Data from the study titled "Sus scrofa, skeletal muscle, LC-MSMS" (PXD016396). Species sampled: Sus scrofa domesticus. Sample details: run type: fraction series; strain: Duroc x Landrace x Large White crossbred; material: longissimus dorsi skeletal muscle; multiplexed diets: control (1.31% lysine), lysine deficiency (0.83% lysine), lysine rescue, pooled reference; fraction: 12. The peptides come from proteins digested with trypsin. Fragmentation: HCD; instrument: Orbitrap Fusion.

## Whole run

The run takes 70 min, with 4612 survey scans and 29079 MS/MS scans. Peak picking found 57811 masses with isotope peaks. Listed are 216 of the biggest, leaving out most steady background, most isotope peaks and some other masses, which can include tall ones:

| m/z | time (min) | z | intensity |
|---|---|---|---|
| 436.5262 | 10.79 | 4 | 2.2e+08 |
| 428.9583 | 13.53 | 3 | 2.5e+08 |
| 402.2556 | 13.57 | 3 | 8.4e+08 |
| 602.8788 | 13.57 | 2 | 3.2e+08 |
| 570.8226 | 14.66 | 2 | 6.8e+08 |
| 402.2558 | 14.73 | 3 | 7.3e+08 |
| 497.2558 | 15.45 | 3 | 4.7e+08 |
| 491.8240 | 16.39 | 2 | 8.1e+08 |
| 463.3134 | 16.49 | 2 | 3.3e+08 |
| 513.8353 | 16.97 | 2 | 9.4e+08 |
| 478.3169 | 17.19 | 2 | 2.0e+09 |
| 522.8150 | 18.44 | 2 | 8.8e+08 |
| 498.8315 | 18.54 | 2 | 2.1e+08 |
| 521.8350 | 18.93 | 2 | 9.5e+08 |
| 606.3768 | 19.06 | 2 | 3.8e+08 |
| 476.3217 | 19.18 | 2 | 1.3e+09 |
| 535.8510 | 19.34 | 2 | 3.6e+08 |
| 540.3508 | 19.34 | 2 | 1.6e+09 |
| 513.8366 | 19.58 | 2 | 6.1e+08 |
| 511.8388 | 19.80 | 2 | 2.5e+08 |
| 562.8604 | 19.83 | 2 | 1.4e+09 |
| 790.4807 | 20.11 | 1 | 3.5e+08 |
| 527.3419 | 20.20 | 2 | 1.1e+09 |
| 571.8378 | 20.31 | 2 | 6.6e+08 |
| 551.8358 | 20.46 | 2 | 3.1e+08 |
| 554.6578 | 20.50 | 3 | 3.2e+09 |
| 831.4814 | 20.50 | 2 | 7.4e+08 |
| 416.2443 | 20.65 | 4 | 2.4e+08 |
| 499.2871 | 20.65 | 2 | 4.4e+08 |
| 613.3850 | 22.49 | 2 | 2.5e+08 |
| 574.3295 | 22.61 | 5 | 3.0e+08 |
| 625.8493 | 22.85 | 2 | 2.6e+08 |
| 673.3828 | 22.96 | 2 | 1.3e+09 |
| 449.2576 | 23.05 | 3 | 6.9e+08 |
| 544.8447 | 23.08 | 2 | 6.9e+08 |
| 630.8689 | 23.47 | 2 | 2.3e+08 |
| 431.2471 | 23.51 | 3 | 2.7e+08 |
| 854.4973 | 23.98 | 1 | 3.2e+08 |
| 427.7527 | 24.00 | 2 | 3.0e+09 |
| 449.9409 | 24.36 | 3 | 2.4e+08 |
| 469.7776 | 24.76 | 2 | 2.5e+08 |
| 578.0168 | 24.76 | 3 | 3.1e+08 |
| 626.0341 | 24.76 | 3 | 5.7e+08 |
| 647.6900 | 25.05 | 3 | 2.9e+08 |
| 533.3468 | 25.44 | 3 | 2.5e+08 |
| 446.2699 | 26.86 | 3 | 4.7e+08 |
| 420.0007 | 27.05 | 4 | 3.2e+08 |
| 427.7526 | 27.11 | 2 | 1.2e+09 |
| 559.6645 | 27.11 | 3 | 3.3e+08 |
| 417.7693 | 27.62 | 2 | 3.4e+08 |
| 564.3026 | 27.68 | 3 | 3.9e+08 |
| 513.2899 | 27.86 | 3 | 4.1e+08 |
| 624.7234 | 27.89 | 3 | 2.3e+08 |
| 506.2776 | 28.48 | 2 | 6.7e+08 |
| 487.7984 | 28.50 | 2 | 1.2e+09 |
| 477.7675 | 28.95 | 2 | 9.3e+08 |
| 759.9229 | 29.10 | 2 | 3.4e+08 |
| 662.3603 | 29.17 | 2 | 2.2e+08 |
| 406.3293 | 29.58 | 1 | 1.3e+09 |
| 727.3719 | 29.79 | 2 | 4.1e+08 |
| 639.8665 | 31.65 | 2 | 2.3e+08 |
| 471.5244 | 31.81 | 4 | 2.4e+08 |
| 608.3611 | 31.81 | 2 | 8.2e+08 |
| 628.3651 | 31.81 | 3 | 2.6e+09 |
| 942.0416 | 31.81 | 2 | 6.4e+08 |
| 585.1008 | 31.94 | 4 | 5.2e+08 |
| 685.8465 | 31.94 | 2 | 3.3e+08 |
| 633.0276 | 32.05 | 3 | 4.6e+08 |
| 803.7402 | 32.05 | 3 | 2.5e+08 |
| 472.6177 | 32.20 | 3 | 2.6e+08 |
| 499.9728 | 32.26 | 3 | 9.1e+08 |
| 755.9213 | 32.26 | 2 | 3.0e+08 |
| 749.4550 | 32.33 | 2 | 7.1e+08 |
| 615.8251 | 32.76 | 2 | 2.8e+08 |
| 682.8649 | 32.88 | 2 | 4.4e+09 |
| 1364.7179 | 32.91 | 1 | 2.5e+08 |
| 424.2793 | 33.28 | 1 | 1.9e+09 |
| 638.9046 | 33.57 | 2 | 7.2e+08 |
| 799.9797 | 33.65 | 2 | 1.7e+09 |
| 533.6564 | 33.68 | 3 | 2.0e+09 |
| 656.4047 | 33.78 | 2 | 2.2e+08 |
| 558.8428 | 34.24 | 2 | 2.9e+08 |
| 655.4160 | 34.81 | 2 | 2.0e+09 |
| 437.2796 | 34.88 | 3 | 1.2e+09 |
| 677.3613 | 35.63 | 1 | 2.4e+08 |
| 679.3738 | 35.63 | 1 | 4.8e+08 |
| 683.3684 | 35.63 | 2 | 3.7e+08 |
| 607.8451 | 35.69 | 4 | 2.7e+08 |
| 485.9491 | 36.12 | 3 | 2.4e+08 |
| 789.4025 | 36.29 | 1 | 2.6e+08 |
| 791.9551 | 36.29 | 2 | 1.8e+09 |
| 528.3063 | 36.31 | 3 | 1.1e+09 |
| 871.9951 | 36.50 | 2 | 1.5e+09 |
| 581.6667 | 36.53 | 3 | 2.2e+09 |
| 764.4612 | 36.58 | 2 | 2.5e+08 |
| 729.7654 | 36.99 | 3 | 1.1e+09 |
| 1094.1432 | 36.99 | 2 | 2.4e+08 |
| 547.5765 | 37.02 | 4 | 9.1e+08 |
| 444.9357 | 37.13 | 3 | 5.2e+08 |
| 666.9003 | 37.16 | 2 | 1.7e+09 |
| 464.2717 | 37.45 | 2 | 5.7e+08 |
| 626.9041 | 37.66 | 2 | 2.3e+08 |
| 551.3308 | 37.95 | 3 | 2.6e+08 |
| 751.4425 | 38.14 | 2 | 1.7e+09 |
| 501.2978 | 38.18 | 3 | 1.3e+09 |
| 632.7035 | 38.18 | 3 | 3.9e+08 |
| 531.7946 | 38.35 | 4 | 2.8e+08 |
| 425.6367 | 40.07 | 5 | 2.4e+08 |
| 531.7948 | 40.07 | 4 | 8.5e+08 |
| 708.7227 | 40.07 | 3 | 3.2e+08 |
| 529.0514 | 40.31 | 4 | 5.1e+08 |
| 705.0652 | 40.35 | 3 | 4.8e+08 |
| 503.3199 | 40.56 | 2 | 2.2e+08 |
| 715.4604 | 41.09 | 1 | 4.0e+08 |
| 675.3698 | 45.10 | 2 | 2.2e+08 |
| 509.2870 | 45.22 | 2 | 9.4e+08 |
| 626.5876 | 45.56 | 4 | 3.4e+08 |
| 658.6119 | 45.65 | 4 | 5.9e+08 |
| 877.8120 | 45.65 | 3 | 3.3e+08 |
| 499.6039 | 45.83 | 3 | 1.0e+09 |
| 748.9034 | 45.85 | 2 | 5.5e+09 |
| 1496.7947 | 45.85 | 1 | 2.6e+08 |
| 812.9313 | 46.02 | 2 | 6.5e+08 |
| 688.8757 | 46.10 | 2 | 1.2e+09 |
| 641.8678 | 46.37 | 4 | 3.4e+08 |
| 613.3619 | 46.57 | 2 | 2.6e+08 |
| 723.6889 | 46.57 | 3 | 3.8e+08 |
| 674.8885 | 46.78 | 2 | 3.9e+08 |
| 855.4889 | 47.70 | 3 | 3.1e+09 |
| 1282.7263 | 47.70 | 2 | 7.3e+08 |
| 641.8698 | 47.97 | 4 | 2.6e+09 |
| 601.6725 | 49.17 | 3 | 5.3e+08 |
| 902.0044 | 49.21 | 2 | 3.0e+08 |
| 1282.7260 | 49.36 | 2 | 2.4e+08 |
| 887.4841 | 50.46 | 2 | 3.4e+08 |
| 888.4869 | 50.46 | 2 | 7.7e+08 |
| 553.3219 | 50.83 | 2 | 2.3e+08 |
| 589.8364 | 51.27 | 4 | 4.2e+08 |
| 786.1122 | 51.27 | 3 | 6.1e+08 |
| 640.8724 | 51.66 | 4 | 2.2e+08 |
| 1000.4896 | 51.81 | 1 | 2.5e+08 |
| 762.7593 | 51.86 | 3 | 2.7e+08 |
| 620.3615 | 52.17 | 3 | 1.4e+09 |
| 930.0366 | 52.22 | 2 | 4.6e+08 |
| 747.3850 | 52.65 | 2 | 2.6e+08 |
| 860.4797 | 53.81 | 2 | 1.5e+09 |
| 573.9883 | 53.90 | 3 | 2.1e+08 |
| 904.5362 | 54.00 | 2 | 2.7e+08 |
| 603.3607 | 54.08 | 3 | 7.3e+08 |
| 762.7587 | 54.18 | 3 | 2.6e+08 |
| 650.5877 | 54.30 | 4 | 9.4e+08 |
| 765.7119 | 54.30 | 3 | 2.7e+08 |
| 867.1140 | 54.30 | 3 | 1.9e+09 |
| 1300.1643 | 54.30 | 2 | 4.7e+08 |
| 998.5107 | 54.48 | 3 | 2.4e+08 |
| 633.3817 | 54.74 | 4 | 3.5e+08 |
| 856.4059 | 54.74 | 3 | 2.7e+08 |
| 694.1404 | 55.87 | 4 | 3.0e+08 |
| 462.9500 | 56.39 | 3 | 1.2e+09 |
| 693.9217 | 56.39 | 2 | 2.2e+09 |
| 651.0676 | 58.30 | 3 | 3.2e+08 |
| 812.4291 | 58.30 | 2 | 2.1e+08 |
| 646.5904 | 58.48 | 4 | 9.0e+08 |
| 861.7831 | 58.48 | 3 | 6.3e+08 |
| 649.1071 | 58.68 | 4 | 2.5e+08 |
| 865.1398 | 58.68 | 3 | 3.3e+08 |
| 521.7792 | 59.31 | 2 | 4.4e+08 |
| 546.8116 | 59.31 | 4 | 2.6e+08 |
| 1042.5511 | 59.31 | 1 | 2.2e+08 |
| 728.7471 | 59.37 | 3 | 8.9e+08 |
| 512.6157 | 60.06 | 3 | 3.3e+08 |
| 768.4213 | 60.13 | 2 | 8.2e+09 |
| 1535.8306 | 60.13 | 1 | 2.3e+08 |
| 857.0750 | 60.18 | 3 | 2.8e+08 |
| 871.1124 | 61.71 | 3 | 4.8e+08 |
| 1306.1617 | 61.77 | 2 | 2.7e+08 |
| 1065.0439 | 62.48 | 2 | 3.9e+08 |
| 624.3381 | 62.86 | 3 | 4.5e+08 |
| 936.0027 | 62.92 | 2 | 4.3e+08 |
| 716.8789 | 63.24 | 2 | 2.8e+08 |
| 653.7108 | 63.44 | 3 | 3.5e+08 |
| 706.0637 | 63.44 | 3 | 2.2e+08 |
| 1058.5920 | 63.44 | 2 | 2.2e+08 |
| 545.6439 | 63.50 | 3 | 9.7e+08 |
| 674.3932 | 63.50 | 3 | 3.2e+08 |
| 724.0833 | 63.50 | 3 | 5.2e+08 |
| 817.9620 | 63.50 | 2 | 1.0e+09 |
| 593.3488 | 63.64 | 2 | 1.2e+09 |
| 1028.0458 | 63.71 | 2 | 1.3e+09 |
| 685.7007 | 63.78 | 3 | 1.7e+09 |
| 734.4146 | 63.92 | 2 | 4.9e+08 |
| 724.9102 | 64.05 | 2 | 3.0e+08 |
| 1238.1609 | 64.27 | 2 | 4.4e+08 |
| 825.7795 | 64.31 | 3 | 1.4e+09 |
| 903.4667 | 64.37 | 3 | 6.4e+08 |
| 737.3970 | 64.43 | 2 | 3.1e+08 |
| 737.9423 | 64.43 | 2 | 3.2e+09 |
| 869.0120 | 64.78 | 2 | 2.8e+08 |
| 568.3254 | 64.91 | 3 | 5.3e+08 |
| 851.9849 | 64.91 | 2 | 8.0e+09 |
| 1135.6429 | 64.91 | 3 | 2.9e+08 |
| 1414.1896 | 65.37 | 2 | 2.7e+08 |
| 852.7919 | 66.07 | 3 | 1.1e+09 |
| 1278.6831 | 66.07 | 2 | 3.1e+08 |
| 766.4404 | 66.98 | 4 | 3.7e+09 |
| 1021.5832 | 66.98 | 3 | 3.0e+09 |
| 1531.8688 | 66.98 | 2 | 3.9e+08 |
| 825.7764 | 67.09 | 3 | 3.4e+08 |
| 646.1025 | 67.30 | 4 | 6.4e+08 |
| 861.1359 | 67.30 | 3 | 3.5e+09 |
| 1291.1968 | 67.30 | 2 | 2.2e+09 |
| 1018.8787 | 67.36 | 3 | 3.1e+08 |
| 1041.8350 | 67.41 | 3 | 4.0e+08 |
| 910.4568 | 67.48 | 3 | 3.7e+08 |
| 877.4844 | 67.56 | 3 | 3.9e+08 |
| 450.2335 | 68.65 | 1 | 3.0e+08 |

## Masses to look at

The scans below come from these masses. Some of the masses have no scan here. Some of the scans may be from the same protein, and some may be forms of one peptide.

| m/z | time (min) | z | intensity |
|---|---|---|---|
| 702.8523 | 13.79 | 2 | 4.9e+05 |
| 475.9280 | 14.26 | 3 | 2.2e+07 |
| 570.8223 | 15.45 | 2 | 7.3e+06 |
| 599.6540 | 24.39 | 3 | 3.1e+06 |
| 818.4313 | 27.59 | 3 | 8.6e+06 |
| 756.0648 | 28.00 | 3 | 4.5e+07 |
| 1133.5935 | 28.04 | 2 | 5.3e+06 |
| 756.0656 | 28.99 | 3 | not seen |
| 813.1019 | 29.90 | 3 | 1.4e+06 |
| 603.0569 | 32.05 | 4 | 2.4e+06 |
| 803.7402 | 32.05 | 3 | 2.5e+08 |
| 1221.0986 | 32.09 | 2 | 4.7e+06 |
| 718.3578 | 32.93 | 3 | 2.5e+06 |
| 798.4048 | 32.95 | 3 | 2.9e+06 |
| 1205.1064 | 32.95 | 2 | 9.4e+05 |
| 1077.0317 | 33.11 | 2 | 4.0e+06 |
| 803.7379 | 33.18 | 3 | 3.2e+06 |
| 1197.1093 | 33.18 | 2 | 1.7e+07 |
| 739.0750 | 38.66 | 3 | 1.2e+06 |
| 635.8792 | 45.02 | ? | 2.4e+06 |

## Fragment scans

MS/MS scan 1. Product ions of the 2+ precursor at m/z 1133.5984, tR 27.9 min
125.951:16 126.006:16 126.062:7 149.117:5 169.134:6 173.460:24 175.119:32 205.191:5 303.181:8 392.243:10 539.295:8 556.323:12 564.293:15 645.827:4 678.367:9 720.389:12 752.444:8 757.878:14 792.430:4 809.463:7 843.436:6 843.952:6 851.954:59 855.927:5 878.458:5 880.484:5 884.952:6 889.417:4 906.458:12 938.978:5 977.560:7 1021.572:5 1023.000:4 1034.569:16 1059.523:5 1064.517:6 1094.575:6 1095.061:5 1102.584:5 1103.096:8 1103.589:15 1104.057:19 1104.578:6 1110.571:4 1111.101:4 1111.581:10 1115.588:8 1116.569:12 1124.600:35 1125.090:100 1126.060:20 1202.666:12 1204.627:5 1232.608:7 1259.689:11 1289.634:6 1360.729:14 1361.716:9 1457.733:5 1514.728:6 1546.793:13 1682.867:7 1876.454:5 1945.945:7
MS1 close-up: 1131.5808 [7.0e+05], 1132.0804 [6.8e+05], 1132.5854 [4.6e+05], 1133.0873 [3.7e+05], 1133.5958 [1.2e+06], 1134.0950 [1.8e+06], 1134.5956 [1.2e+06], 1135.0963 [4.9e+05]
Interpretation: [iTRAQ8plex]-SGDRGETGPAGPAGPVGPVGAR
Assignment confidence: confident
Source protein: Alpha1 chain of type I collagen (COL1A1, A0A1S7J210)
Ion assignments:
125.951 16 ?
126.006 16 ?
126.062 7 ?
149.117 5 ?
169.134 6 ?
173.460 24 ?
175.119 32 y1
205.191 5 ?
303.181 8 y3
392.243 10 b1
539.295 8 y6-NH3
556.323 12 y6
564.293 15 b3
645.827 4 ?
678.367 9 ?
720.389 12 b4
752.444 8 y8
757.878 14 b14++
792.430 4 y9-NH3
809.463 7 y9
843.436 6 y19-NH3++
843.952 6 ?
851.954 59 y19++
855.927 5 b16++
878.458 5 a6
880.484 5 y10
884.952 6 ?
889.417 4 b6-NH3
906.458 12 b6
938.978 5 ?
977.560 7 y11
1021.572 5 ?
1023.000 4 ?
1034.569 16 y12
1059.523 5 ?
1064.517 6 b8
1094.575 6 ?
1095.061 5 ?
1102.584 5 ?
1103.096 8 ?
1103.589 15 ?
1104.057 19 ?
1104.578 6 ?
1110.571 4 ?
1111.101 4 ?
1111.581 10 ?
1115.588 8 ?
1116.569 12 ?
1124.600 35 p-H2O++
1125.090 100 p-NH3++
1126.060 20 ?
1202.666 12 y14
1204.627 5 a10
1232.608 7 b10
1259.689 11 y15
1289.634 6 b11
1360.729 14 y16
1361.716 9 ?
1457.733 5 b13
1514.728 6 b14
1546.793 13 y18
1682.867 7 ?
1876.454 5 ?
1945.945 7 ?

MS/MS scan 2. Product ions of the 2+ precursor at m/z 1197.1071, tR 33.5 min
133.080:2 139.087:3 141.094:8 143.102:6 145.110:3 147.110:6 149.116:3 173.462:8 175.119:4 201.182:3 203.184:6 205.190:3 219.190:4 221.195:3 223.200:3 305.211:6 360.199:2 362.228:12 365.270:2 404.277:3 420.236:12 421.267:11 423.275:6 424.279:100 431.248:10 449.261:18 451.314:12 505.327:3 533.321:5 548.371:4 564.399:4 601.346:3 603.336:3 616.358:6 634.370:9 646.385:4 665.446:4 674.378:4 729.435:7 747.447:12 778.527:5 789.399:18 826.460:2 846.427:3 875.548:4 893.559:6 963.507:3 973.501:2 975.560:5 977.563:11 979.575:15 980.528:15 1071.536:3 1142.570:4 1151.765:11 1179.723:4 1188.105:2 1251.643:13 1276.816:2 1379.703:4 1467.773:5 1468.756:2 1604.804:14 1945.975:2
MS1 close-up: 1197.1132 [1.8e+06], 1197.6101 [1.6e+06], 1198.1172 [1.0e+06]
Interpretation: [iTRAQ8plex]-GSPGADGPAGAP[Oxidation]GTPGPQGIAGQR
Assignment confidence: leaning
Source protein: Alpha1 chain of type I collagen (COL1A1, A0A1S7J210), if the peptide is right
Ion assignments:
133.080 2 ?
139.087 3 ?
141.094 8 ?
143.102 6 ?
145.110 3 ?
147.110 6 ?
149.116 3 ?
173.462 8 ?
175.119 4 y1
201.182 3 ?
203.184 6 ?
205.190 3 ?
219.190 4 ?
221.195 3 ?
223.200 3 ?
305.211 6 intact tag
360.199 2 y3
362.228 12 b1
365.270 2 ?
404.277 3 ?
420.236 12 ?
421.267 11 a2
423.275 6 ?
424.279 100 ?
431.248 10 b2-H2O
449.261 18 b2
451.314 12 ?
505.327 3 ?
533.321 5 ?
548.371 4 ?
564.399 4 ?
601.346 3 y6
603.336 3 b4
616.358 6 ?
634.370 9 ?
646.385 4 a5
665.446 4 ?
674.378 4 b5
729.435 7 ?
747.447 12 ?
778.527 5 ?
789.399 18 b6
826.460 2 y8
846.427 3 b7
875.548 4 ?
893.559 6 ?
963.507 3 y10-NH3
973.501 2 ?
975.560 5 ?
977.563 11 ?
979.575 15 ?
980.528 15 y10
1071.536 3 b10
1142.570 4 b11
1151.765 11 ?
1179.723 4 ?
1188.105 2 p-H2O++
1251.643 13 y13
1276.816 2 ?
1379.703 4 y15
1467.773 5 ?
1468.756 2 ?
1604.804 14 y18
1945.975 2 b20-NH3

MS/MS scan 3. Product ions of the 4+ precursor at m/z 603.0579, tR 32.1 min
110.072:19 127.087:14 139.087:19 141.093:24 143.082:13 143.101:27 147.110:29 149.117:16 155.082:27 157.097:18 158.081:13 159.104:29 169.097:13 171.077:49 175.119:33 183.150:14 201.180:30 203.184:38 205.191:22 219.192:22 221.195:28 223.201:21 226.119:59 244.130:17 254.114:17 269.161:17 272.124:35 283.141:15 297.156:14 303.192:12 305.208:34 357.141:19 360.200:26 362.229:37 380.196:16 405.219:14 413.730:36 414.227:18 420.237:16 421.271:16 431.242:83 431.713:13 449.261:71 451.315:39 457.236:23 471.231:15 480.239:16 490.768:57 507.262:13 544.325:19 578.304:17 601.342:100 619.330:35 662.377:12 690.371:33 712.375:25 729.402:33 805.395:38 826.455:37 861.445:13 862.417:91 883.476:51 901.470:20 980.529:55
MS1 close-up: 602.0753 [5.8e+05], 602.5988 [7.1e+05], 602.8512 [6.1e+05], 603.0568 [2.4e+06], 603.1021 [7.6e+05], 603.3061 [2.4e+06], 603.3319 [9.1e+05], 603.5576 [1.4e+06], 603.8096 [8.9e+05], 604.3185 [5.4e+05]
Interpretation: [iTRAQ8plex]-GSP[Oxidation]GADGPAGAP[Oxidation]GTPGPQGIAGQR
Assignment confidence: leaning
Source protein: Alpha1 chain of type I collagen (COL1A1, A0A1S7J210), if the peptide is right
Ion assignments:
110.072 19 ?
127.087 14 internal GP-CO
139.087 19 ?
141.093 24 ?
143.082 13 internal P[Oxidation]G-CO
143.101 27 ?
147.110 29 ?
149.117 16 ?
155.082 27 internal GP
157.097 18 ?
158.081 13 ?
159.104 29 ?
169.097 13 internal PA
171.077 49 internal P[Oxidation]G
175.119 33 y1
183.150 14 ?
201.180 30 ?
203.184 38 ?
205.191 22 ?
219.192 22 ?
221.195 28 ?
223.201 21 ?
226.119 59 internal PQ
244.130 17 ?
254.114 17 internal P[Oxidation]GT-H2O
269.161 17 ?
272.124 35 internal P[Oxidation]GT
283.141 15 internal GPQ
297.156 14 internal PAGA
303.192 12 ?
305.208 34 ?
357.141 19 internal P[Oxidation]GAD
360.200 26 y3
362.229 37 ?
380.196 16 internal PGPQ
405.219 14 y8-NH3++
413.730 36 y8++
414.227 18 ?
420.237 16 ?
421.271 16 a2
431.242 83 ?
431.713 13 ?
449.261 71 ?
451.315 39 ?
457.236 23 ?
471.231 15 ?
480.239 16 ?
490.768 57 y10++
507.262 13 ?
544.325 19 y5
578.304 17 ?
601.342 100 y6
619.330 35 b4
662.377 12 a5
690.371 33 b5
712.375 25 y7-NH3
729.402 33 y7
805.395 38 b6
826.455 37 y8
861.445 13 ?
862.417 91 b7
883.476 51 y9
901.470 20 ?
980.529 55 y10

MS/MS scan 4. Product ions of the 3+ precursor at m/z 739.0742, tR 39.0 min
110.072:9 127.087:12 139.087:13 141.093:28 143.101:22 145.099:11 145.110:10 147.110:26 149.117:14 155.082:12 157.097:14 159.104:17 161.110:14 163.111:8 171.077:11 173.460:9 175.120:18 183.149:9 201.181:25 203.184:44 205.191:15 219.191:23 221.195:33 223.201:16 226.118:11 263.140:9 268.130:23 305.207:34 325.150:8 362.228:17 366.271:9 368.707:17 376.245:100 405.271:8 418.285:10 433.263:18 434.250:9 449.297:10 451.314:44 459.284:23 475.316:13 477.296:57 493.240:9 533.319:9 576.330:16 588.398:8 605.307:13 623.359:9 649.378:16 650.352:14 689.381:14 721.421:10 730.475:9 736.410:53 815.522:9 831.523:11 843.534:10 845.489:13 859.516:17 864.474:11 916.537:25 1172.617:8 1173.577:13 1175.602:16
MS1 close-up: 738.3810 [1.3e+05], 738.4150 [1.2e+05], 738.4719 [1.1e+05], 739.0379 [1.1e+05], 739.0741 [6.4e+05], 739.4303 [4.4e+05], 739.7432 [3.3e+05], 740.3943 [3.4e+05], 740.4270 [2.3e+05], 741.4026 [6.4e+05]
Interpretation: no reliable match

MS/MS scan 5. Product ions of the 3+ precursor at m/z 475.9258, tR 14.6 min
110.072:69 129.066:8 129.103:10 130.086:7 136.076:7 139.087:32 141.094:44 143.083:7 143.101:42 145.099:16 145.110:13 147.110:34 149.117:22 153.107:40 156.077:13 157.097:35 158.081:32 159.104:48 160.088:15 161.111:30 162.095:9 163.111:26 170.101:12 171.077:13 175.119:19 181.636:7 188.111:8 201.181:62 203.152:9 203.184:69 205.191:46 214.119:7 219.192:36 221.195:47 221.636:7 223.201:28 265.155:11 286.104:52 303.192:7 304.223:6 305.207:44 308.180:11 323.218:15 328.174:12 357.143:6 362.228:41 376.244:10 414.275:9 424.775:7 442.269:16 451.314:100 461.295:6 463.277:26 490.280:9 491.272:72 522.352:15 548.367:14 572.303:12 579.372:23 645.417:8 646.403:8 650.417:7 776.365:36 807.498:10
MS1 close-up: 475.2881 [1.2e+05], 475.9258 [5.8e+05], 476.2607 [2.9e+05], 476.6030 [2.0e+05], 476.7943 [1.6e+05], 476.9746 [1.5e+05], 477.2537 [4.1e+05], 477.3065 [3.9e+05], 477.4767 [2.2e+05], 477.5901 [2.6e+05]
Interpretation: [iTRAQ8plex]-GEP[Oxidation]GDAGAK[iTRAQ8plex]
Assignment confidence: leaning
Source protein: Alpha1 chain of type I collagen (COL1A1, A0A1S7J210), if the peptide is right
Ion assignments:
110.072 69 ?
129.066 8 ?
129.103 10 ?
130.086 7 ?
136.076 7 ?
139.087 32 ?
141.094 44 ?
143.083 7 ?
143.101 42 ?
145.099 16 ?
145.110 13 ?
147.110 34 ?
149.117 22 ?
153.107 40 ?
156.077 13 ?
157.097 35 ?
158.081 32 ?
159.104 48 ?
160.088 15 ?
161.111 30 ?
162.095 9 ?
163.111 26 ?
170.101 12 ?
171.077 13 ?
175.119 19 ?
181.636 7 ?
188.111 8 ?
201.181 62 ?
203.152 9 ?
203.184 69 ?
205.191 46 ?
214.119 7 ?
219.192 36 ?
221.195 47 ?
221.636 7 ?
223.201 28 ?
265.155 11 ?
286.104 52 ?
303.192 7 ?
304.223 6 ?
305.207 44 intact tag
308.180 11 ?
323.218 15 ?
328.174 12 ?
357.143 6 ?
362.228 41 b1
376.244 10 ?
414.275 9 ?
424.775 7 ?
442.269 16 ?
451.314 100 y1
461.295 6 ?
463.277 26 a2
490.280 9 ?
491.272 72 b2
522.352 15 y2
548.367 14 ?
572.303 12 ?
579.372 23 y3
645.417 8 ?
646.403 8 ?
650.417 7 ?
776.365 36 b5
807.498 10 ?

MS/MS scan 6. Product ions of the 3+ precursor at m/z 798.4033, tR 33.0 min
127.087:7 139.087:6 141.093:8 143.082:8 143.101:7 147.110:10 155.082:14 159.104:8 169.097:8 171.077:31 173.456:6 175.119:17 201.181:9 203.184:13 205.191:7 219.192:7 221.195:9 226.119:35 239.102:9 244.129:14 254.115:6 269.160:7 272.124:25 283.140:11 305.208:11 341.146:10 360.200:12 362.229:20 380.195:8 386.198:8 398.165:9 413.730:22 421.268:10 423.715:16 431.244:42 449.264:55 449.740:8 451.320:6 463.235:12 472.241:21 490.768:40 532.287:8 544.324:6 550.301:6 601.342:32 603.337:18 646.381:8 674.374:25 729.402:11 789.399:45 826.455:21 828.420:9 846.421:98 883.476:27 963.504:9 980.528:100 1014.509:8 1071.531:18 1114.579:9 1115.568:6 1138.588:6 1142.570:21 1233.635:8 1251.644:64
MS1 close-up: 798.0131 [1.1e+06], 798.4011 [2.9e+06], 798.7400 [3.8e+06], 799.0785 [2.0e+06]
Interpretation: [iTRAQ8plex]-GSPGADGPAGAP[Oxidation]GTPGPQGIAGQR
Assignment confidence: fairly confident
Source protein: Alpha1 chain of type I collagen (COL1A1, A0A1S7J210)
Ion assignments:
127.087 7 internal PG-CO
139.087 6 ?
141.093 8 ?
143.082 8 internal P[Oxidation]G-CO
143.101 7 ?
147.110 10 ?
155.082 14 internal PG
159.104 8 ?
169.097 8 internal PA
171.077 31 internal P[Oxidation]G
173.456 6 ?
175.119 17 y1
201.181 9 ?
203.184 13 ?
205.191 7 ?
219.192 7 ?
221.195 9 ?
226.119 35 internal PQ
239.102 9 ?
244.129 14 ?
254.115 6 internal P[Oxidation]GT-H2O
269.160 7 ?
272.124 25 internal P[Oxidation]GT
283.140 11 internal GPQ
305.208 11 ?
341.146 10 internal PGAD
360.200 12 y3
362.229 20 b1
380.195 8 internal PGPQ
386.198 8 ?
398.165 9 internal PGADG
413.730 22 y8++
421.268 10 a2
423.715 16 ?
431.244 42 y4
449.264 55 b2
449.740 8 ?
451.320 6 ?
463.235 12 ?
472.241 21 ?
490.768 40 y10++
532.287 8 y11-H2O++
544.324 6 y5
550.301 6 internal PGPQGI
601.342 32 y6
603.337 18 b4
646.381 8 a5
674.374 25 b5
729.402 11 y7
789.399 45 b6
826.455 21 y8
828.420 9 b7-H2O
846.421 98 b7
883.476 27 y9
963.504 9 y10-NH3
980.528 100 y10
1014.509 8 b9
1071.531 18 b10
1114.579 9 a11
1115.568 6 ?
1138.588 6 y12
1142.570 21 b11
1233.635 8 y13-H2O
1251.644 64 y13

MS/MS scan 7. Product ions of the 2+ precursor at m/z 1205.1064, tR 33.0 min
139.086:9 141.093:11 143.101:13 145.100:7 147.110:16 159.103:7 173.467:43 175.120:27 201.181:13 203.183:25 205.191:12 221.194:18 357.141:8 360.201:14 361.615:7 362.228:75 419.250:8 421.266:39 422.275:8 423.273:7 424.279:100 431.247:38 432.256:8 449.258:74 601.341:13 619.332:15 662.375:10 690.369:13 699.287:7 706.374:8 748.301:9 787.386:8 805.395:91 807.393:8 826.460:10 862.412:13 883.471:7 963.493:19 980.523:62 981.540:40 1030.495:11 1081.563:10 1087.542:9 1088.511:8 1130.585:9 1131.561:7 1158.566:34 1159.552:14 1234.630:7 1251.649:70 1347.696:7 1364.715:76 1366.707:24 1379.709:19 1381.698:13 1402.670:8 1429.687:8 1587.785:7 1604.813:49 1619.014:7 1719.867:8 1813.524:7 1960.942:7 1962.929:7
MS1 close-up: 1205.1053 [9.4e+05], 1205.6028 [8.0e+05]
Relative to scan 6, this peptide measures about 16.01 Da heavier. The peaks in common include that scan's b2, y1, y3, y6, y8, y9, y10 and y13. Moved by the same mass: scan 6's b4 to 619.332, b5 to 690.369, b6 to 805.395, b7 to 862.412, b10 to 1087.542.
Interpretation: [iTRAQ8plex]-GSP[Oxidation]GADGPAGAP[Oxidation]GTPGPQGIAGQR
Assignment confidence: leaning
Source protein: Alpha1 chain of type I collagen (COL1A1, A0A1S7J210), if the peptide is right
Ion assignments:
139.086 9 ?
141.093 11 ?
143.101 13 ?
145.100 7 ?
147.110 16 ?
159.103 7 ?
173.467 43 ?
175.120 27 y1
201.181 13 ?
203.183 25 ?
205.191 12 ?
221.194 18 ?
357.141 8 internal P[Oxidation]GAD
360.201 14 y3
361.615 7 ?
362.228 75 b1
419.250 8 ?
421.266 39 a2
422.275 8 ?
423.273 7 ?
424.279 100 ?
431.247 38 ?
432.256 8 ?
449.258 74 b2
601.341 13 y6
619.332 15 b4
662.375 10 a5
690.369 13 b5
699.287 7 ?
706.374 8 ?
748.301 9 ?
787.386 8 b6-H2O
805.395 91 b6
807.393 8 ?
826.460 10 y8
862.412 13 b7
883.471 7 y9
963.493 19 y10-NH3
980.523 62 y10
981.540 40 ?
1030.495 11 b9
1081.563 10 y11
1087.542 9 b10
1088.511 8 ?
1130.585 9 ?
1131.561 7 ?
1158.566 34 b11
1159.552 14 ?
1234.630 7 y13-NH3
1251.649 70 y13
1347.696 7 ?
1364.715 76 ?
1366.707 24 ?
1379.709 19 y15
1381.698 13 ?
1402.670 8 ?
1429.687 8 b14
1587.785 7 y18-NH3
1604.813 49 y18
1619.014 7 ?
1719.867 8 y19
1813.524 7 ?
1960.942 7 y22
1962.929 7 ?

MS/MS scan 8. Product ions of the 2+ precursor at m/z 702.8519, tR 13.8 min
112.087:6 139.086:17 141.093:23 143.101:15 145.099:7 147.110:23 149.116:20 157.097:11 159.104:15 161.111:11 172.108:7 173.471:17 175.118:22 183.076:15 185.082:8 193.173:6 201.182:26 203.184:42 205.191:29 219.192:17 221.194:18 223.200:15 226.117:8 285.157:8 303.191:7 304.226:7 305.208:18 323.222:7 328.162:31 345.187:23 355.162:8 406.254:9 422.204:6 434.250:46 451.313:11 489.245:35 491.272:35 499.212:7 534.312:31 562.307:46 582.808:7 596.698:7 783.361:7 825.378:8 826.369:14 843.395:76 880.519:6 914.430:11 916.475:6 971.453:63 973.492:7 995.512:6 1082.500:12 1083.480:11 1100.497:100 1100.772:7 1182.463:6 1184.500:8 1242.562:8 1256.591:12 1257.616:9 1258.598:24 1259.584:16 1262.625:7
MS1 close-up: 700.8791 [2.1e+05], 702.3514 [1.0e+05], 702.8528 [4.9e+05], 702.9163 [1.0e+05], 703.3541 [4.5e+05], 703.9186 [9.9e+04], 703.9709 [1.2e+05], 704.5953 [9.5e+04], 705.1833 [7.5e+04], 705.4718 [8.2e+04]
Interpretation: [iTRAQ8plex]-EGAPGAEGSP[Oxidation]GR
Assignment confidence: leaning
Source protein: Alpha1 chain of type I collagen (COL1A1, A0A1S7J210), if the peptide is right
Ion assignments:
112.087 6 imm. R-NH3
139.086 17 ?
141.093 23 ?
143.101 15 ?
145.099 7 ?
147.110 23 ?
149.116 20 ?
157.097 11 ?
159.104 15 ?
161.111 11 ?
172.108 7 ?
173.471 17 ?
175.118 22 y1
183.076 15 ?
185.082 8 ?
193.173 6 ?
201.182 26 ?
203.184 42 ?
205.191 29 ?
219.192 17 ?
221.194 18 ?
223.200 15 ?
226.117 8 internal GAP
285.157 8 ?
303.191 7 ?
304.226 7 ?
305.208 18 ?
323.222 7 ?
328.162 31 y3-NH3
345.187 23 y3
355.162 8 internal PGAE
406.254 9 a1
422.204 6 y9++
434.250 46 b1
451.313 11 ?
489.245 35 y5
491.272 35 b2
499.212 7 internal PGAEGS
534.312 31 a3
562.307 46 b3
582.808 7 ?
596.698 7 ?
783.361 7 ?
825.378 8 y9-H2O
826.369 14 y9-NH3
843.395 76 y9
880.519 6 ?
914.430 11 y10
916.475 6 b7
971.453 63 y11
973.492 7 b8
995.512 6 ?
1082.500 12 ?
1083.480 11 ?
1100.497 100 ?
1100.772 7 ?
1182.463 6 ?
1184.500 8 ?
1242.562 8 ?
1256.591 12 ?
1257.616 9 ?
1258.598 24 ?
1259.584 16 ?
1262.625 7 ?

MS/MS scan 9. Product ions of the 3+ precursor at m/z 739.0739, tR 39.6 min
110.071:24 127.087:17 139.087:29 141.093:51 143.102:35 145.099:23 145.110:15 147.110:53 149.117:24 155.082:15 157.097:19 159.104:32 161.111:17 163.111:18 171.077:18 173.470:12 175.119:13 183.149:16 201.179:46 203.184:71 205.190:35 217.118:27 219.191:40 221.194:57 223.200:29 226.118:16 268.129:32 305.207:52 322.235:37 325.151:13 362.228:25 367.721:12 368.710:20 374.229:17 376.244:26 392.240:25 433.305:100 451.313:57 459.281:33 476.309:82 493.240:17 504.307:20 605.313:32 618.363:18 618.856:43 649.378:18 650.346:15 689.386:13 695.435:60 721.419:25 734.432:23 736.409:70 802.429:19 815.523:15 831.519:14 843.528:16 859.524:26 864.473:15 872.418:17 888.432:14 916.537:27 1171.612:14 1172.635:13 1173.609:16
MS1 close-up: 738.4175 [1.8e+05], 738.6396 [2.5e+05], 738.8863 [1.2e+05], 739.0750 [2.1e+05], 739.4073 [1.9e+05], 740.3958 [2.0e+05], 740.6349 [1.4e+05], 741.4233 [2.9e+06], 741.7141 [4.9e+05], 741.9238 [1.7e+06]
Interpretation: unidentified

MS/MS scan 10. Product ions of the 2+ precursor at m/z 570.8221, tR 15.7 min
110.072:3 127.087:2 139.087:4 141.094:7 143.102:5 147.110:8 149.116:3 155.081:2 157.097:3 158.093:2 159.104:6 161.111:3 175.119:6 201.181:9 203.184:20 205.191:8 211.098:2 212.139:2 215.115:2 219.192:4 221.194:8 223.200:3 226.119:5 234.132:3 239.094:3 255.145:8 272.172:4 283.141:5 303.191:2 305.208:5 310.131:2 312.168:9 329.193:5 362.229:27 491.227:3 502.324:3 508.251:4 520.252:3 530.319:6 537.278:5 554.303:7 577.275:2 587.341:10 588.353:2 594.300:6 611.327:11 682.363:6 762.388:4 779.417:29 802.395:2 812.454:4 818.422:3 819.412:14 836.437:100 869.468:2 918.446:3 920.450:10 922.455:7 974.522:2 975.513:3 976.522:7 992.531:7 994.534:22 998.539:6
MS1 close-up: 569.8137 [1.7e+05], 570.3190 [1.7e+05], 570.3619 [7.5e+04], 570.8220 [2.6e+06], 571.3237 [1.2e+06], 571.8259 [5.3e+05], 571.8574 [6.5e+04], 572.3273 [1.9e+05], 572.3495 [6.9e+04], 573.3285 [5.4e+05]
Interpretation: [iTRAQ8plex]-GPAGPQGPR
Assignment confidence: confident
Source protein: Alpha1 chain of type I collagen (COL1A1, A0A1S7J210)
Ion assignments:
110.072 3 ?
127.087 2 ?
139.087 4 ?
141.094 7 ?
143.102 5 ?
147.110 8 ?
149.116 3 ?
155.081 2 ?
157.097 3 ?
158.093 2 y1-NH3
159.104 6 ?
161.111 3 ?
175.119 6 y1
201.181 9 ?
203.184 20 ?
205.191 8 ?
211.098 2 ?
212.139 2 ?
215.115 2 ?
219.192 4 ?
221.194 8 ?
223.200 3 ?
226.119 5 internal PAG
234.132 3 ?
239.094 3 ?
255.145 8 y2-NH3
272.172 4 y2
283.141 5 internal GPQ
303.191 2 ?
305.208 5 ?
310.131 2 ?
312.168 9 y3-NH3
329.193 5 y3
362.229 27 b1
491.227 3 ?
502.324 3 a3
508.251 4 internal PAGPQG
520.252 3 ?
530.319 6 b3
537.278 5 y5-NH3
554.303 7 y5
577.275 2 ?
587.341 10 b4
588.353 2 ?
594.300 6 y6-NH3
611.327 11 y6
682.363 6 y7
762.388 4 y8-NH3
779.417 29 y8
802.395 2 ?
812.454 4 b6
818.422 3 ?
819.412 14 ?
836.437 100 ?
869.468 2 b7
918.446 3 ?
920.450 10 ?
922.455 7 ?
974.522 2 ?
975.513 3 ?
976.522 7 ?
992.531 7 ?
994.534 22 ?
998.539 6 ?

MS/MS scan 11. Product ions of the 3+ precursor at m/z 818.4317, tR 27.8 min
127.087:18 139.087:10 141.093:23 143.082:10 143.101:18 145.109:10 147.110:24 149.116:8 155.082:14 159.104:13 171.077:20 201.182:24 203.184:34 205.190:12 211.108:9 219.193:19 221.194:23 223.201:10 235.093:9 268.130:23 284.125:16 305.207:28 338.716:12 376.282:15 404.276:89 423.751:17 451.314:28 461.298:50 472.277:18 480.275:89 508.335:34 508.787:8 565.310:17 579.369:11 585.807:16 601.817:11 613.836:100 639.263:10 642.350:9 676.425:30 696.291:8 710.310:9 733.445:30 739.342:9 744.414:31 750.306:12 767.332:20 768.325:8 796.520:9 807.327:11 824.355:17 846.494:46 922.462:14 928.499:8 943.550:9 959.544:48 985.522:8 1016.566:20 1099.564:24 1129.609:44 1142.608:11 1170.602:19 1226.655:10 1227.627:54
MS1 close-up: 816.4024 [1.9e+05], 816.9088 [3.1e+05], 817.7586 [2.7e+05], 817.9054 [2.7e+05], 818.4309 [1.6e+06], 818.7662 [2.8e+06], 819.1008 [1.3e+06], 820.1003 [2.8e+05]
Interpretation: [iTRAQ8plex]-VGP[Oxidation]P[Oxidation]GPSGNAGPP[Oxidation]GP[Oxidation]P[Oxidation]GPAGK[iTRAQ8plex]
Assignment confidence: leaning
Source protein: Alpha1 chain of type I collagen (COL1A1, A0A1S7J210), if the peptide is right
Ion assignments:
127.087 18 internal GP-CO
139.087 10 ?
141.093 23 ?
143.082 10 internal GP[Oxidation]-CO
143.101 18 ?
145.109 10 ?
147.110 24 ?
149.116 8 ?
155.082 14 internal GP
159.104 13 ?
171.077 20 internal GP[Oxidation]
201.182 24 ?
203.184 34 ?
205.190 12 ?
211.108 9 internal PP[Oxidation]
219.193 19 ?
221.194 23 ?
223.201 10 ?
235.093 9 ?
268.130 23 internal P[Oxidation]GP
284.125 16 internal GP[Oxidation]P[Oxidation]
305.207 28 ?
338.716 12 y4++
376.282 15 a1
404.276 89 b1
423.751 17 y6++
451.314 28 y1
461.298 50 b2
472.277 18 ?
480.275 89 y7++
508.335 34 y2
508.787 8 y8++
565.310 17 y9++
579.369 11 y3
585.807 16 ?
601.817 11 ?
613.836 100 y10++
639.263 10 ?
642.350 9 y11++
676.425 30 y4
696.291 8 ?
710.310 9 ?
733.445 30 y5
739.342 9 ?
744.414 31 b5
750.306 12 ?
767.332 20 ?
768.325 8 ?
796.520 9 ?
807.327 11 ?
824.355 17 ?
846.494 46 y6
922.462 14 ?
928.499 8 b7
943.550 9 ?
959.544 48 y7
985.522 8 b8
1016.566 20 y8
1099.564 24 b9
1129.609 44 y9
1142.608 11 a10
1170.602 19 b10
1226.655 10 y10
1227.627 54 b11

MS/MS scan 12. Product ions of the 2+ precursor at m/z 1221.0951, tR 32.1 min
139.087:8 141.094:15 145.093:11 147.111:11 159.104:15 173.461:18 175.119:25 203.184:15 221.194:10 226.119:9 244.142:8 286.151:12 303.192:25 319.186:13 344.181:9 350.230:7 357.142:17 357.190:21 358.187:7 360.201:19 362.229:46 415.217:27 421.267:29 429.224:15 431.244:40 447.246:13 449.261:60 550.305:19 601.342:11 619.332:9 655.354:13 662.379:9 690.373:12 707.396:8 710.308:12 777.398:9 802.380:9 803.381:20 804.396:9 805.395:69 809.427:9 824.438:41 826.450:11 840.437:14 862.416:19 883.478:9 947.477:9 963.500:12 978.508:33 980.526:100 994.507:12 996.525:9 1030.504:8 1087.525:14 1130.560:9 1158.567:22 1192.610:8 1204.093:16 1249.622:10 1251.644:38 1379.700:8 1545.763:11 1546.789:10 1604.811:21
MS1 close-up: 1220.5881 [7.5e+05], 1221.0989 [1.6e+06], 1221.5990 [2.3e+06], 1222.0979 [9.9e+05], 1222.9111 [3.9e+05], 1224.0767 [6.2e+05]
Interpretation: no reliable match

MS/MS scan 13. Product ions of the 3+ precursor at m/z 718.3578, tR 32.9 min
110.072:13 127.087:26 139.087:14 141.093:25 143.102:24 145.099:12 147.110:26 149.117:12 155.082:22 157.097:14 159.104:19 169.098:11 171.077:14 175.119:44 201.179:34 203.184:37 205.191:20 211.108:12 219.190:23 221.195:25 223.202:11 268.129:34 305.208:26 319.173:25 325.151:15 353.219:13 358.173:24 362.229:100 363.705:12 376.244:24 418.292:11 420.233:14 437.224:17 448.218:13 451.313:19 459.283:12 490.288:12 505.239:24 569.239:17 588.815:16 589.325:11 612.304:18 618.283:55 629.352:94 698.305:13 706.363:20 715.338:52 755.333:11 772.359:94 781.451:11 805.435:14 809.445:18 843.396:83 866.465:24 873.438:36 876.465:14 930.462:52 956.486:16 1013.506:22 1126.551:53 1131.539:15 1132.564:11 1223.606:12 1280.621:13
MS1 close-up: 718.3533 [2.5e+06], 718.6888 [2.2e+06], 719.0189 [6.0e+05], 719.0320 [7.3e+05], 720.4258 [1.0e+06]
Interpretation: [iTRAQ8plex]-GPP[Oxidation]GPM[Oxidation]GPP[Oxidation]GLAGPP[Oxidation]GESGR
Assignment confidence: tentative
Also possible: [iTRAQ8plex]-GPP[Oxidation]GP[Oxidation]MGPP[Oxidation]GLAGPP[Oxidation]GESGR (doubtful)
The site of the modification is ambiguous.
Source protein: Alpha1 chain of type I collagen (COL1A1, A0A1S7J210), if the peptide is right
Ion assignments (top candidate):
110.072 13 ?
127.087 26 internal GP-CO
139.087 14 ?
141.093 25 ?
143.102 24 ?
145.099 12 ?
147.110 26 ?
149.117 12 ?
155.082 22 internal GP
157.097 14 ?
159.104 19 ?
169.098 11 ?
171.077 14 internal P[Oxidation]G
175.119 44 y1
201.179 34 ?
203.184 37 ?
205.191 20 ?
211.108 12 internal PP[Oxidation]
219.190 23 ?
221.195 25 ?
223.202 11 ?
268.129 34 internal PP[Oxidation]G
305.208 26 ?
319.173 25 y3
325.151 15 internal GPP[Oxidation]G
353.219 13 ?
358.173 24 y7++
362.229 100 b1
363.705 12 ?
376.244 24 ?
418.292 11 ?
420.233 14 ?
437.224 17 ?
448.218 13 y4
451.313 19 ?
459.283 12 b2
490.288 12 ?
505.239 24 y5
569.239 17 internal PP[Oxidation]GPM[Oxidation]G
588.815 16 ?
589.325 11 ?
612.304 18 y13++
618.283 55 y6
629.352 94 b4
698.305 13 y7-NH3
706.363 20 ?
715.338 52 y7
755.333 11 y8-NH3
772.359 94 y8
781.451 11 ?
805.435 14 ?
809.445 18 b6-CH4SO
843.396 83 y9
866.465 24 b7-CH4SO
873.438 36 b6
876.465 14 ?
930.462 52 b7
956.486 16 y10
1013.506 22 y11
1126.551 53 y12
1131.539 15 ?
1132.564 11 ?
1223.606 12 y13
1280.621 13 y14

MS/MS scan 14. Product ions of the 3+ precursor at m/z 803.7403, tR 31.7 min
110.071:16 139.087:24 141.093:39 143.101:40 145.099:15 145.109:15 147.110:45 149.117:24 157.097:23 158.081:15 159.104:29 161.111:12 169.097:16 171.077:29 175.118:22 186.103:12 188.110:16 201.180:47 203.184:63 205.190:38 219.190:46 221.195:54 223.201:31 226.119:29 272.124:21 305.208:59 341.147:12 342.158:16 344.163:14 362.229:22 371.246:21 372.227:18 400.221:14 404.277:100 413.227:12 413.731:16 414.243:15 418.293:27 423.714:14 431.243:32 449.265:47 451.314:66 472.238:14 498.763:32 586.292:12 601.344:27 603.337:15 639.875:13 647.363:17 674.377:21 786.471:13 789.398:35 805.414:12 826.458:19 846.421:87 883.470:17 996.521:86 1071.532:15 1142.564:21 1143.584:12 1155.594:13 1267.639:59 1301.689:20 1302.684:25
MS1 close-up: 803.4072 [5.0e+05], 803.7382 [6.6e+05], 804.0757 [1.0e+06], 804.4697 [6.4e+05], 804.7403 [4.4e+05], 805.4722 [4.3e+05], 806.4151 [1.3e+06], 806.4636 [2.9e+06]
Compared with scan 6, this peptide measures about 16.01 Da heavier. The peaks in common include scan 6's b10, b11, y1, y4, y6, y8, y8++ and y9. Shifted by that mass, divided by the ion's charge: scan 6's y10 to 996.521, y10++ to 498.763, y13 to 1267.639.
Interpretation: [iTRAQ8plex]-GSPGADGPAGAP[Oxidation]GTP[Oxidation]GPQGIAGQR
Assignment confidence: leaning
Source protein: Alpha1 chain of type I collagen (COL1A1, A0A1S7J210), if the peptide is right
Ion assignments:
110.071 16 ?
139.087 24 ?
141.093 39 ?
143.101 40 ?
145.099 15 ?
145.109 15 ?
147.110 45 ?
149.117 24 ?
157.097 23 ?
158.081 15 ?
159.104 29 ?
161.111 12 ?
169.097 16 ?
171.077 29 ?
175.118 22 y1
186.103 12 ?
188.110 16 ?
201.180 47 ?
203.184 63 ?
205.190 38 ?
219.190 46 ?
221.195 54 ?
223.201 31 ?
226.119 29 internal PGA
272.124 21 internal P[Oxidation]GT
305.208 59 ?
341.147 12 internal PGAD
342.158 16 ?
344.163 14 ?
362.229 22 b1
371.246 21 ?
372.227 18 ?
400.221 14 ?
404.277 100 ?
413.227 12 y4-H2O
413.731 16 y8++
414.243 15 ?
418.293 27 ?
423.714 14 ?
431.243 32 y4
449.265 47 b2
451.314 66 ?
472.238 14 ?
498.763 32 y10++
586.292 12 ?
601.344 27 y6
603.337 15 b4
639.875 13 ?
647.363 17 ?
674.377 21 b5
786.471 13 ?
789.398 35 b6
805.414 12 ?
826.458 19 y8
846.421 87 b7
883.470 17 y9
996.521 86 y10
1071.532 15 b10
1142.564 21 b11
1143.584 12 ?
1155.594 13 ?
1267.639 59 y13
1301.689 20 ?
1302.684 25 ?

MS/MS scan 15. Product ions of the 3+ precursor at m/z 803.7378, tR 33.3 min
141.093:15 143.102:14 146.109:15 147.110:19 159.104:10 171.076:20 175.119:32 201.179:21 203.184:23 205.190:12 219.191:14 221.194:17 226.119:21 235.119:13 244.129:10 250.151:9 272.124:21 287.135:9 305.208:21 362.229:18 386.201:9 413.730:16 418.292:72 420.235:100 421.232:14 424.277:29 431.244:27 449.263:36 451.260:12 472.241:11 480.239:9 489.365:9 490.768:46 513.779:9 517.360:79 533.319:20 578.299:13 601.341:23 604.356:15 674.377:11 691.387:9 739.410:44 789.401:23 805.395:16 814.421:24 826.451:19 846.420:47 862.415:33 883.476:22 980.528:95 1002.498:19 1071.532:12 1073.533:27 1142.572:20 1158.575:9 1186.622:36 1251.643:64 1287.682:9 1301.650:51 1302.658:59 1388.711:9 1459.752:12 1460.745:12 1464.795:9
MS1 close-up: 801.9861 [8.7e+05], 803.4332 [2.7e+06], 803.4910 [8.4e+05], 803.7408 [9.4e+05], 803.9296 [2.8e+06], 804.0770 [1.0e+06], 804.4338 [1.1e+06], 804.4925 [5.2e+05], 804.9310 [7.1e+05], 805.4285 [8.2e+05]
Compared with scan 6, the neutral mass is about 16.00 Da heavier. Recurring here: that scan's y1, y6, y8, y8++, y9, y10, y10++ and y13. Moved by the same mass: scan 6's b11 to 1158.575.
Interpretation: [iTRAQ8plex]-GSPGADGP[Oxidation]AGAP[Oxidation]GTPGPQGIAGQR
Assignment confidence: tentative
Also possible: [iTRAQ8plex]-GSP[Oxidation]GADGPAGAP[Oxidation]GTPGPQGIAGQR (doubtful)
The site of the modification is ambiguous.
Source protein: Alpha1 chain of type I collagen (COL1A1, A0A1S7J210), if the peptide is right
Ion assignments (top candidate):
141.093 15 ?
143.102 14 ?
146.109 15 ?
147.110 19 ?
159.104 10 ?
171.076 20 ?
175.119 32 y1
201.179 21 ?
203.184 23 ?
205.190 12 ?
219.191 14 ?
221.194 17 ?
226.119 21 internal PGA
235.119 13 ?
244.129 10 ?
250.151 9 ?
272.124 21 internal P[Oxidation]GT
287.135 9 ?
305.208 21 ?
362.229 18 b1
386.201 9 ?
413.730 16 y8++
418.292 72 ?
420.235 100 ?
421.232 14 ?
424.277 29 ?
431.244 27 ?
449.263 36 b2
451.260 12 ?
472.241 11 ?
480.239 9 ?
489.365 9 ?
490.768 46 y10++
513.779 9 ?
517.360 79 ?
533.319 20 ?
578.299 13 ?
601.341 23 y6
604.356 15 ?
674.377 11 b5
691.387 9 ?
739.410 44 ?
789.401 23 b6
805.395 16 ?
814.421 24 ?
826.451 19 y8
846.420 47 b7
862.415 33 ?
883.476 22 y9
980.528 95 y10
1002.498 19 ?
1071.532 12 ?
1073.533 27 ?
1142.572 20 ?
1158.575 9 b11
1186.622 36 ?
1251.643 64 y13
1287.682 9 ?
1301.650 51 ?
1302.658 59 ?
1388.711 9 ?
1459.752 12 ?
1460.745 12 ?
1464.795 9 ?

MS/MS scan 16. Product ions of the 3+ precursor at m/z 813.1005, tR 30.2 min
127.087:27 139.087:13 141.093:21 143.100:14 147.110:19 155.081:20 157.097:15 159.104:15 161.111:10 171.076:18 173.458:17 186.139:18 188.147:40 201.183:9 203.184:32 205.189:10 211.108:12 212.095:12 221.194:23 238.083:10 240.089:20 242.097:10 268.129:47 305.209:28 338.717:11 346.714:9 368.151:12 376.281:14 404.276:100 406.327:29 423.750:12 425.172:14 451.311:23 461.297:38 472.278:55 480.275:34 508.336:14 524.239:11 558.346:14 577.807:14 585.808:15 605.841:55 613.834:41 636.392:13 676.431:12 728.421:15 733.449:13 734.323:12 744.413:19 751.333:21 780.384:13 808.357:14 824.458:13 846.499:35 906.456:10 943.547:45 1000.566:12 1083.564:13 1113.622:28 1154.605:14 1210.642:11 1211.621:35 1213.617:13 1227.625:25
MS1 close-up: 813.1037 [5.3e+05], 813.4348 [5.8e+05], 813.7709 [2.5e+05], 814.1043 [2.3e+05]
Interpretation: [iTRAQ8plex]-VGPP[Oxidation]GPSGNAGP[Oxidation]P[Oxidation]GPP[Oxidation]GPAGK[iTRAQ8plex]
Assignment confidence: leaning
Source protein: Alpha1 chain of type I collagen (COL1A1, A0A1S7J210), if the peptide is right
Ion assignments:
127.087 27 internal GP-CO
139.087 13 ?
141.093 21 ?
143.100 14 ?
147.110 19 ?
155.081 20 internal GP
157.097 15 ?
159.104 15 ?
161.111 10 ?
171.076 18 internal P[Oxidation]G
173.458 17 ?
186.139 18 ?
188.147 40 ?
201.183 9 ?
203.184 32 ?
205.189 10 ?
211.108 12 internal PP[Oxidation]
212.095 12 ?
221.194 23 ?
238.083 10 ?
240.089 20 ?
242.097 10 ?
268.129 47 internal GPP[Oxidation]
305.209 28 intact tag
338.717 11 y4++
346.714 9 ?
368.151 12 ?
376.281 14 a1
404.276 100 b1
406.327 29 ?
423.750 12 y6++
425.172 14 ?
451.311 23 y1
461.297 38 b2
472.278 55 y7++
480.275 34 ?
508.336 14 y2
524.239 11 ?
558.346 14 b3
577.807 14 ?
585.808 15 ?
605.841 55 ?
613.834 41 y10++
636.392 13 ?
676.431 12 y4
728.421 15 b5
733.449 13 y5
734.323 12 ?
744.413 19 ?
751.333 21 ?
780.384 13 ?
808.357 14 ?
824.458 13 ?
846.499 35 y6
906.456 10 ?
943.547 45 y7
1000.566 12 y8
1083.564 13 b9
1113.622 28 y9
1154.605 14 b10
1210.642 11 ?
1211.621 35 b11
1213.617 13 ?
1227.625 25 ?

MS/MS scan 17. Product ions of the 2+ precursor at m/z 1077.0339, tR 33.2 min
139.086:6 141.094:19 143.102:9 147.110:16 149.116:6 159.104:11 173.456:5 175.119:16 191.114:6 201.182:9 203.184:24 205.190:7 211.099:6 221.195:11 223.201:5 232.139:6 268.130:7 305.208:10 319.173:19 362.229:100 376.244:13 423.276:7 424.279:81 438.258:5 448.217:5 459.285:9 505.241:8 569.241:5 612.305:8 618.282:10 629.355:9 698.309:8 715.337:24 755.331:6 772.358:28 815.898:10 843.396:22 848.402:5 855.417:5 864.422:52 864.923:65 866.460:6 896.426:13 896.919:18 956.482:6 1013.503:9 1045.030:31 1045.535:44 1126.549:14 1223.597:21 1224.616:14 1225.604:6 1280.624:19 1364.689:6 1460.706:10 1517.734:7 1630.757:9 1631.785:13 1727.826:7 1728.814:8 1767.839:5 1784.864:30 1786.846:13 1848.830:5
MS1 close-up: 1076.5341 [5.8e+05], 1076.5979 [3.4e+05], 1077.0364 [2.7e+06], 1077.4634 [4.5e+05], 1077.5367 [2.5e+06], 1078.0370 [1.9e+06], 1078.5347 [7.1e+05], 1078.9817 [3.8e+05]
Interpretation: [iTRAQ8plex]-GPP[Oxidation]GPM[Oxidation]GPP[Oxidation]GLAGPP[Oxidation]GESGR
Assignment confidence: tentative
Also possible: [iTRAQ8plex]-GPP[Oxidation]GP[Oxidation]MGPP[Oxidation]GLAGPP[Oxidation]GESGR (doubtful)
The site of the modification is ambiguous.
Source protein: Alpha1 chain of type I collagen (COL1A1, A0A1S7J210), if the peptide is right
Ion assignments (top candidate):
139.086 6 ?
141.094 19 ?
143.102 9 ?
147.110 16 ?
149.116 6 ?
159.104 11 ?
173.456 5 ?
175.119 16 y1
191.114 6 ?
201.182 9 ?
203.184 24 ?
205.190 7 ?
211.099 6 ?
221.195 11 ?
223.201 5 ?
232.139 6 y2
268.130 7 internal PP[Oxidation]G
305.208 10 ?
319.173 19 y3
362.229 100 b1
376.244 13 ?
423.276 7 ?
424.279 81 ?
438.258 5 ?
448.217 5 y4
459.285 9 b2
505.241 8 y5
569.241 5 internal PP[Oxidation]GPM[Oxidation]G
612.305 8 y13++
618.282 10 y6
629.355 9 b4
698.309 8 y7-NH3
715.337 24 y7
755.331 6 y8-NH3
772.358 28 y8
815.898 10 ?
843.396 22 y9
848.402 5 ?
855.417 5 ?
864.422 52 y19-CH4SO++
864.923 65 y19-CH4SO++ M+1
866.460 6 ?
896.426 13 y19++
896.919 18 ?
956.482 6 y10
1013.503 9 y11
1045.030 31 p-CH4SO++
1045.535 44 p-CH4SO++ M+1
1126.549 14 y12
1223.597 21 y13
1224.616 14 ?
1225.604 6 ?
1280.624 19 y14
1364.689 6 ?
1460.706 10 y16-CH4SO
1517.734 7 y17-CH4SO
1630.757 9 ?
1631.785 13 ?
1727.826 7 y19-CH4SO
1728.814 8 ?
1767.839 5 ?
1784.864 30 ?
1786.846 13 ?
1848.830 5 ?

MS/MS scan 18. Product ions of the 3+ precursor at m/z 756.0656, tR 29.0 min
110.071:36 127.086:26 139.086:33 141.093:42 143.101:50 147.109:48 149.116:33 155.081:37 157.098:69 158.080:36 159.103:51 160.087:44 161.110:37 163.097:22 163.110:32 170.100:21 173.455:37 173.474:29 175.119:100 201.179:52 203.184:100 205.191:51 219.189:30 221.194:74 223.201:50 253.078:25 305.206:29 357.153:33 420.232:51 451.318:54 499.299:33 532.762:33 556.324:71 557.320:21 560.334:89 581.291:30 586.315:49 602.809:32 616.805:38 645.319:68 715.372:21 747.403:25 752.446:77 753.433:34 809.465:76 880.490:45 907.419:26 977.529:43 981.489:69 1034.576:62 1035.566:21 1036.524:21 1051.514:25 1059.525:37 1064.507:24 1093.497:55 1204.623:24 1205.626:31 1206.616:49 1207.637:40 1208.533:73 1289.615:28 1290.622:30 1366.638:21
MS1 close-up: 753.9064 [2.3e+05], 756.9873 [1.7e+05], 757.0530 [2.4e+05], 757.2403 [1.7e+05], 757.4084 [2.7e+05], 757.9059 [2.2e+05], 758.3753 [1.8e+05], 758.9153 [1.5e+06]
Same neutral mass as scan 1, in a different charge state. Shared peaks include that scan's b8, b11, y1, y6, y8, y9, y10 and y12.
Interpretation: [iTRAQ8plex]-SGDRGETGPAGPAGPVGPVGAR
Assignment confidence: fairly confident
Source protein: Alpha1 chain of type I collagen (COL1A1, A0A1S7J210)
Ion assignments:
110.071 36 ?
127.086 26 ?
139.086 33 ?
141.093 42 ?
143.101 50 ?
147.109 48 ?
149.116 33 ?
155.081 37 ?
157.098 69 ?
158.080 36 ?
159.103 51 ?
160.087 44 ?
161.110 37 ?
163.097 22 ?
163.110 32 ?
170.100 21 ?
173.455 37 ?
173.474 29 ?
175.119 100 y1
201.179 52 ?
203.184 100 ?
205.191 51 ?
219.189 30 ?
221.194 74 ?
223.201 50 ?
253.078 25 ?
305.206 29 ?
357.153 33 ?
420.232 51 ?
451.318 54 ?
499.299 33 y5
532.762 33 b8++
556.324 71 y6
557.320 21 ?
560.334 89 ?
581.291 30 b9++
586.315 49 ?
602.809 32 ?
616.805 38 b10++
645.319 68 b11++
715.372 21 ?
747.403 25 ?
752.446 77 y8
753.433 34 ?
809.465 76 y9
880.490 45 y10
907.419 26 ?
977.529 43 y11
981.489 69 ?
1034.576 62 y12
1035.566 21 ?
1036.524 21 a8
1051.514 25 ?
1059.525 37 ?
1064.507 24 b8
1093.497 55 ?
1204.623 24 ?
1205.626 31 ?
1206.616 49 ?
1207.637 40 ?
1208.533 73 ?
1289.615 28 b11
1290.622 30 b11 M+1
1366.638 21 ?

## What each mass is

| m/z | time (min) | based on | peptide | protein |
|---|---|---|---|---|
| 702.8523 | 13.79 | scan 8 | [iTRAQ8plex]-EGAPGAEGSP[Oxidation]GR (uncertain) | COL1A1, if the peptide is right |
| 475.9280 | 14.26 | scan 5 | [iTRAQ8plex]-GEP[Oxidation]GDAGAK[iTRAQ8plex] (uncertain) | COL1A1, if the peptide is right |
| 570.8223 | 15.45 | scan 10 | [iTRAQ8plex]-GPAGPQGPR | COL1A1 |
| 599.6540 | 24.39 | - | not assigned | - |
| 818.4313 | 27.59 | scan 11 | [iTRAQ8plex]-VGP[Oxidation]P[Oxidation]GPSGNAGPP[Oxidation]GP[Oxidation]P[Oxidation]GPAGK[iTRAQ8plex] (uncertain) | COL1A1, if the peptide is right |
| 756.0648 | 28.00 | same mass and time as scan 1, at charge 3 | [iTRAQ8plex]-SGDRGETGPAGPAGPVGPVGAR | COL1A1 |
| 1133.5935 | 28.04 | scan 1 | [iTRAQ8plex]-SGDRGETGPAGPAGPVGPVGAR | COL1A1 |
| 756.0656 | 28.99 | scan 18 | [iTRAQ8plex]-SGDRGETGPAGPAGPVGPVGAR | COL1A1 |
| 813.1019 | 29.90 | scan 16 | [iTRAQ8plex]-VGPP[Oxidation]GPSGNAGP[Oxidation]P[Oxidation]GPP[Oxidation]GPAGK[iTRAQ8plex] (uncertain) | COL1A1, if the peptide is right |
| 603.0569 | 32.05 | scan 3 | [iTRAQ8plex]-GSP[Oxidation]GADGPAGAP[Oxidation]GTPGPQGIAGQR (uncertain) | COL1A1, if the peptide is right |
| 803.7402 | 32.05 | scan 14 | [iTRAQ8plex]-GSPGADGPAGAP[Oxidation]GTP[Oxidation]GPQGIAGQR (uncertain) | COL1A1, if the peptide is right |
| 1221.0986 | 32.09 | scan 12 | not assigned | - |
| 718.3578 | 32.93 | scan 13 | [iTRAQ8plex]-GPP[Oxidation]GPM[Oxidation]GPP[Oxidation]GLAGPP[Oxidation]GESGR (uncertain) | COL1A1, if the peptide is right |
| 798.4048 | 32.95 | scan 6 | [iTRAQ8plex]-GSPGADGPAGAP[Oxidation]GTPGPQGIAGQR | COL1A1 |
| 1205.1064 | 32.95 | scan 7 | [iTRAQ8plex]-GSP[Oxidation]GADGPAGAP[Oxidation]GTPGPQGIAGQR (uncertain) | COL1A1, if the peptide is right |
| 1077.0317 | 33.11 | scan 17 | [iTRAQ8plex]-GPP[Oxidation]GPM[Oxidation]GPP[Oxidation]GLAGPP[Oxidation]GESGR (uncertain) | COL1A1, if the peptide is right |
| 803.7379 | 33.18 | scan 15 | [iTRAQ8plex]-GSPGADGP[Oxidation]AGAP[Oxidation]GTPGPQGIAGQR (uncertain) | COL1A1, if the peptide is right |
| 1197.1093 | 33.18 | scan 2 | [iTRAQ8plex]-GSPGADGPAGAP[Oxidation]GTPGPQGIAGQR (uncertain) | COL1A1, if the peptide is right |
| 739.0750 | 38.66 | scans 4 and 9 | not assigned | - |
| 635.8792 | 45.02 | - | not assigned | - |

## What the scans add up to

- Scans 1, 6, 10 and 18: 3 peptides of Alpha1 chain of type I collagen (COL1A1, A0A1S7J210). These scans cover residues 937-960 and 1065-1095 of its 1466 residues. Scans 2, 3, 5, 7, 8, 11, 13, 14, 15, 16 and 17 may belong here too.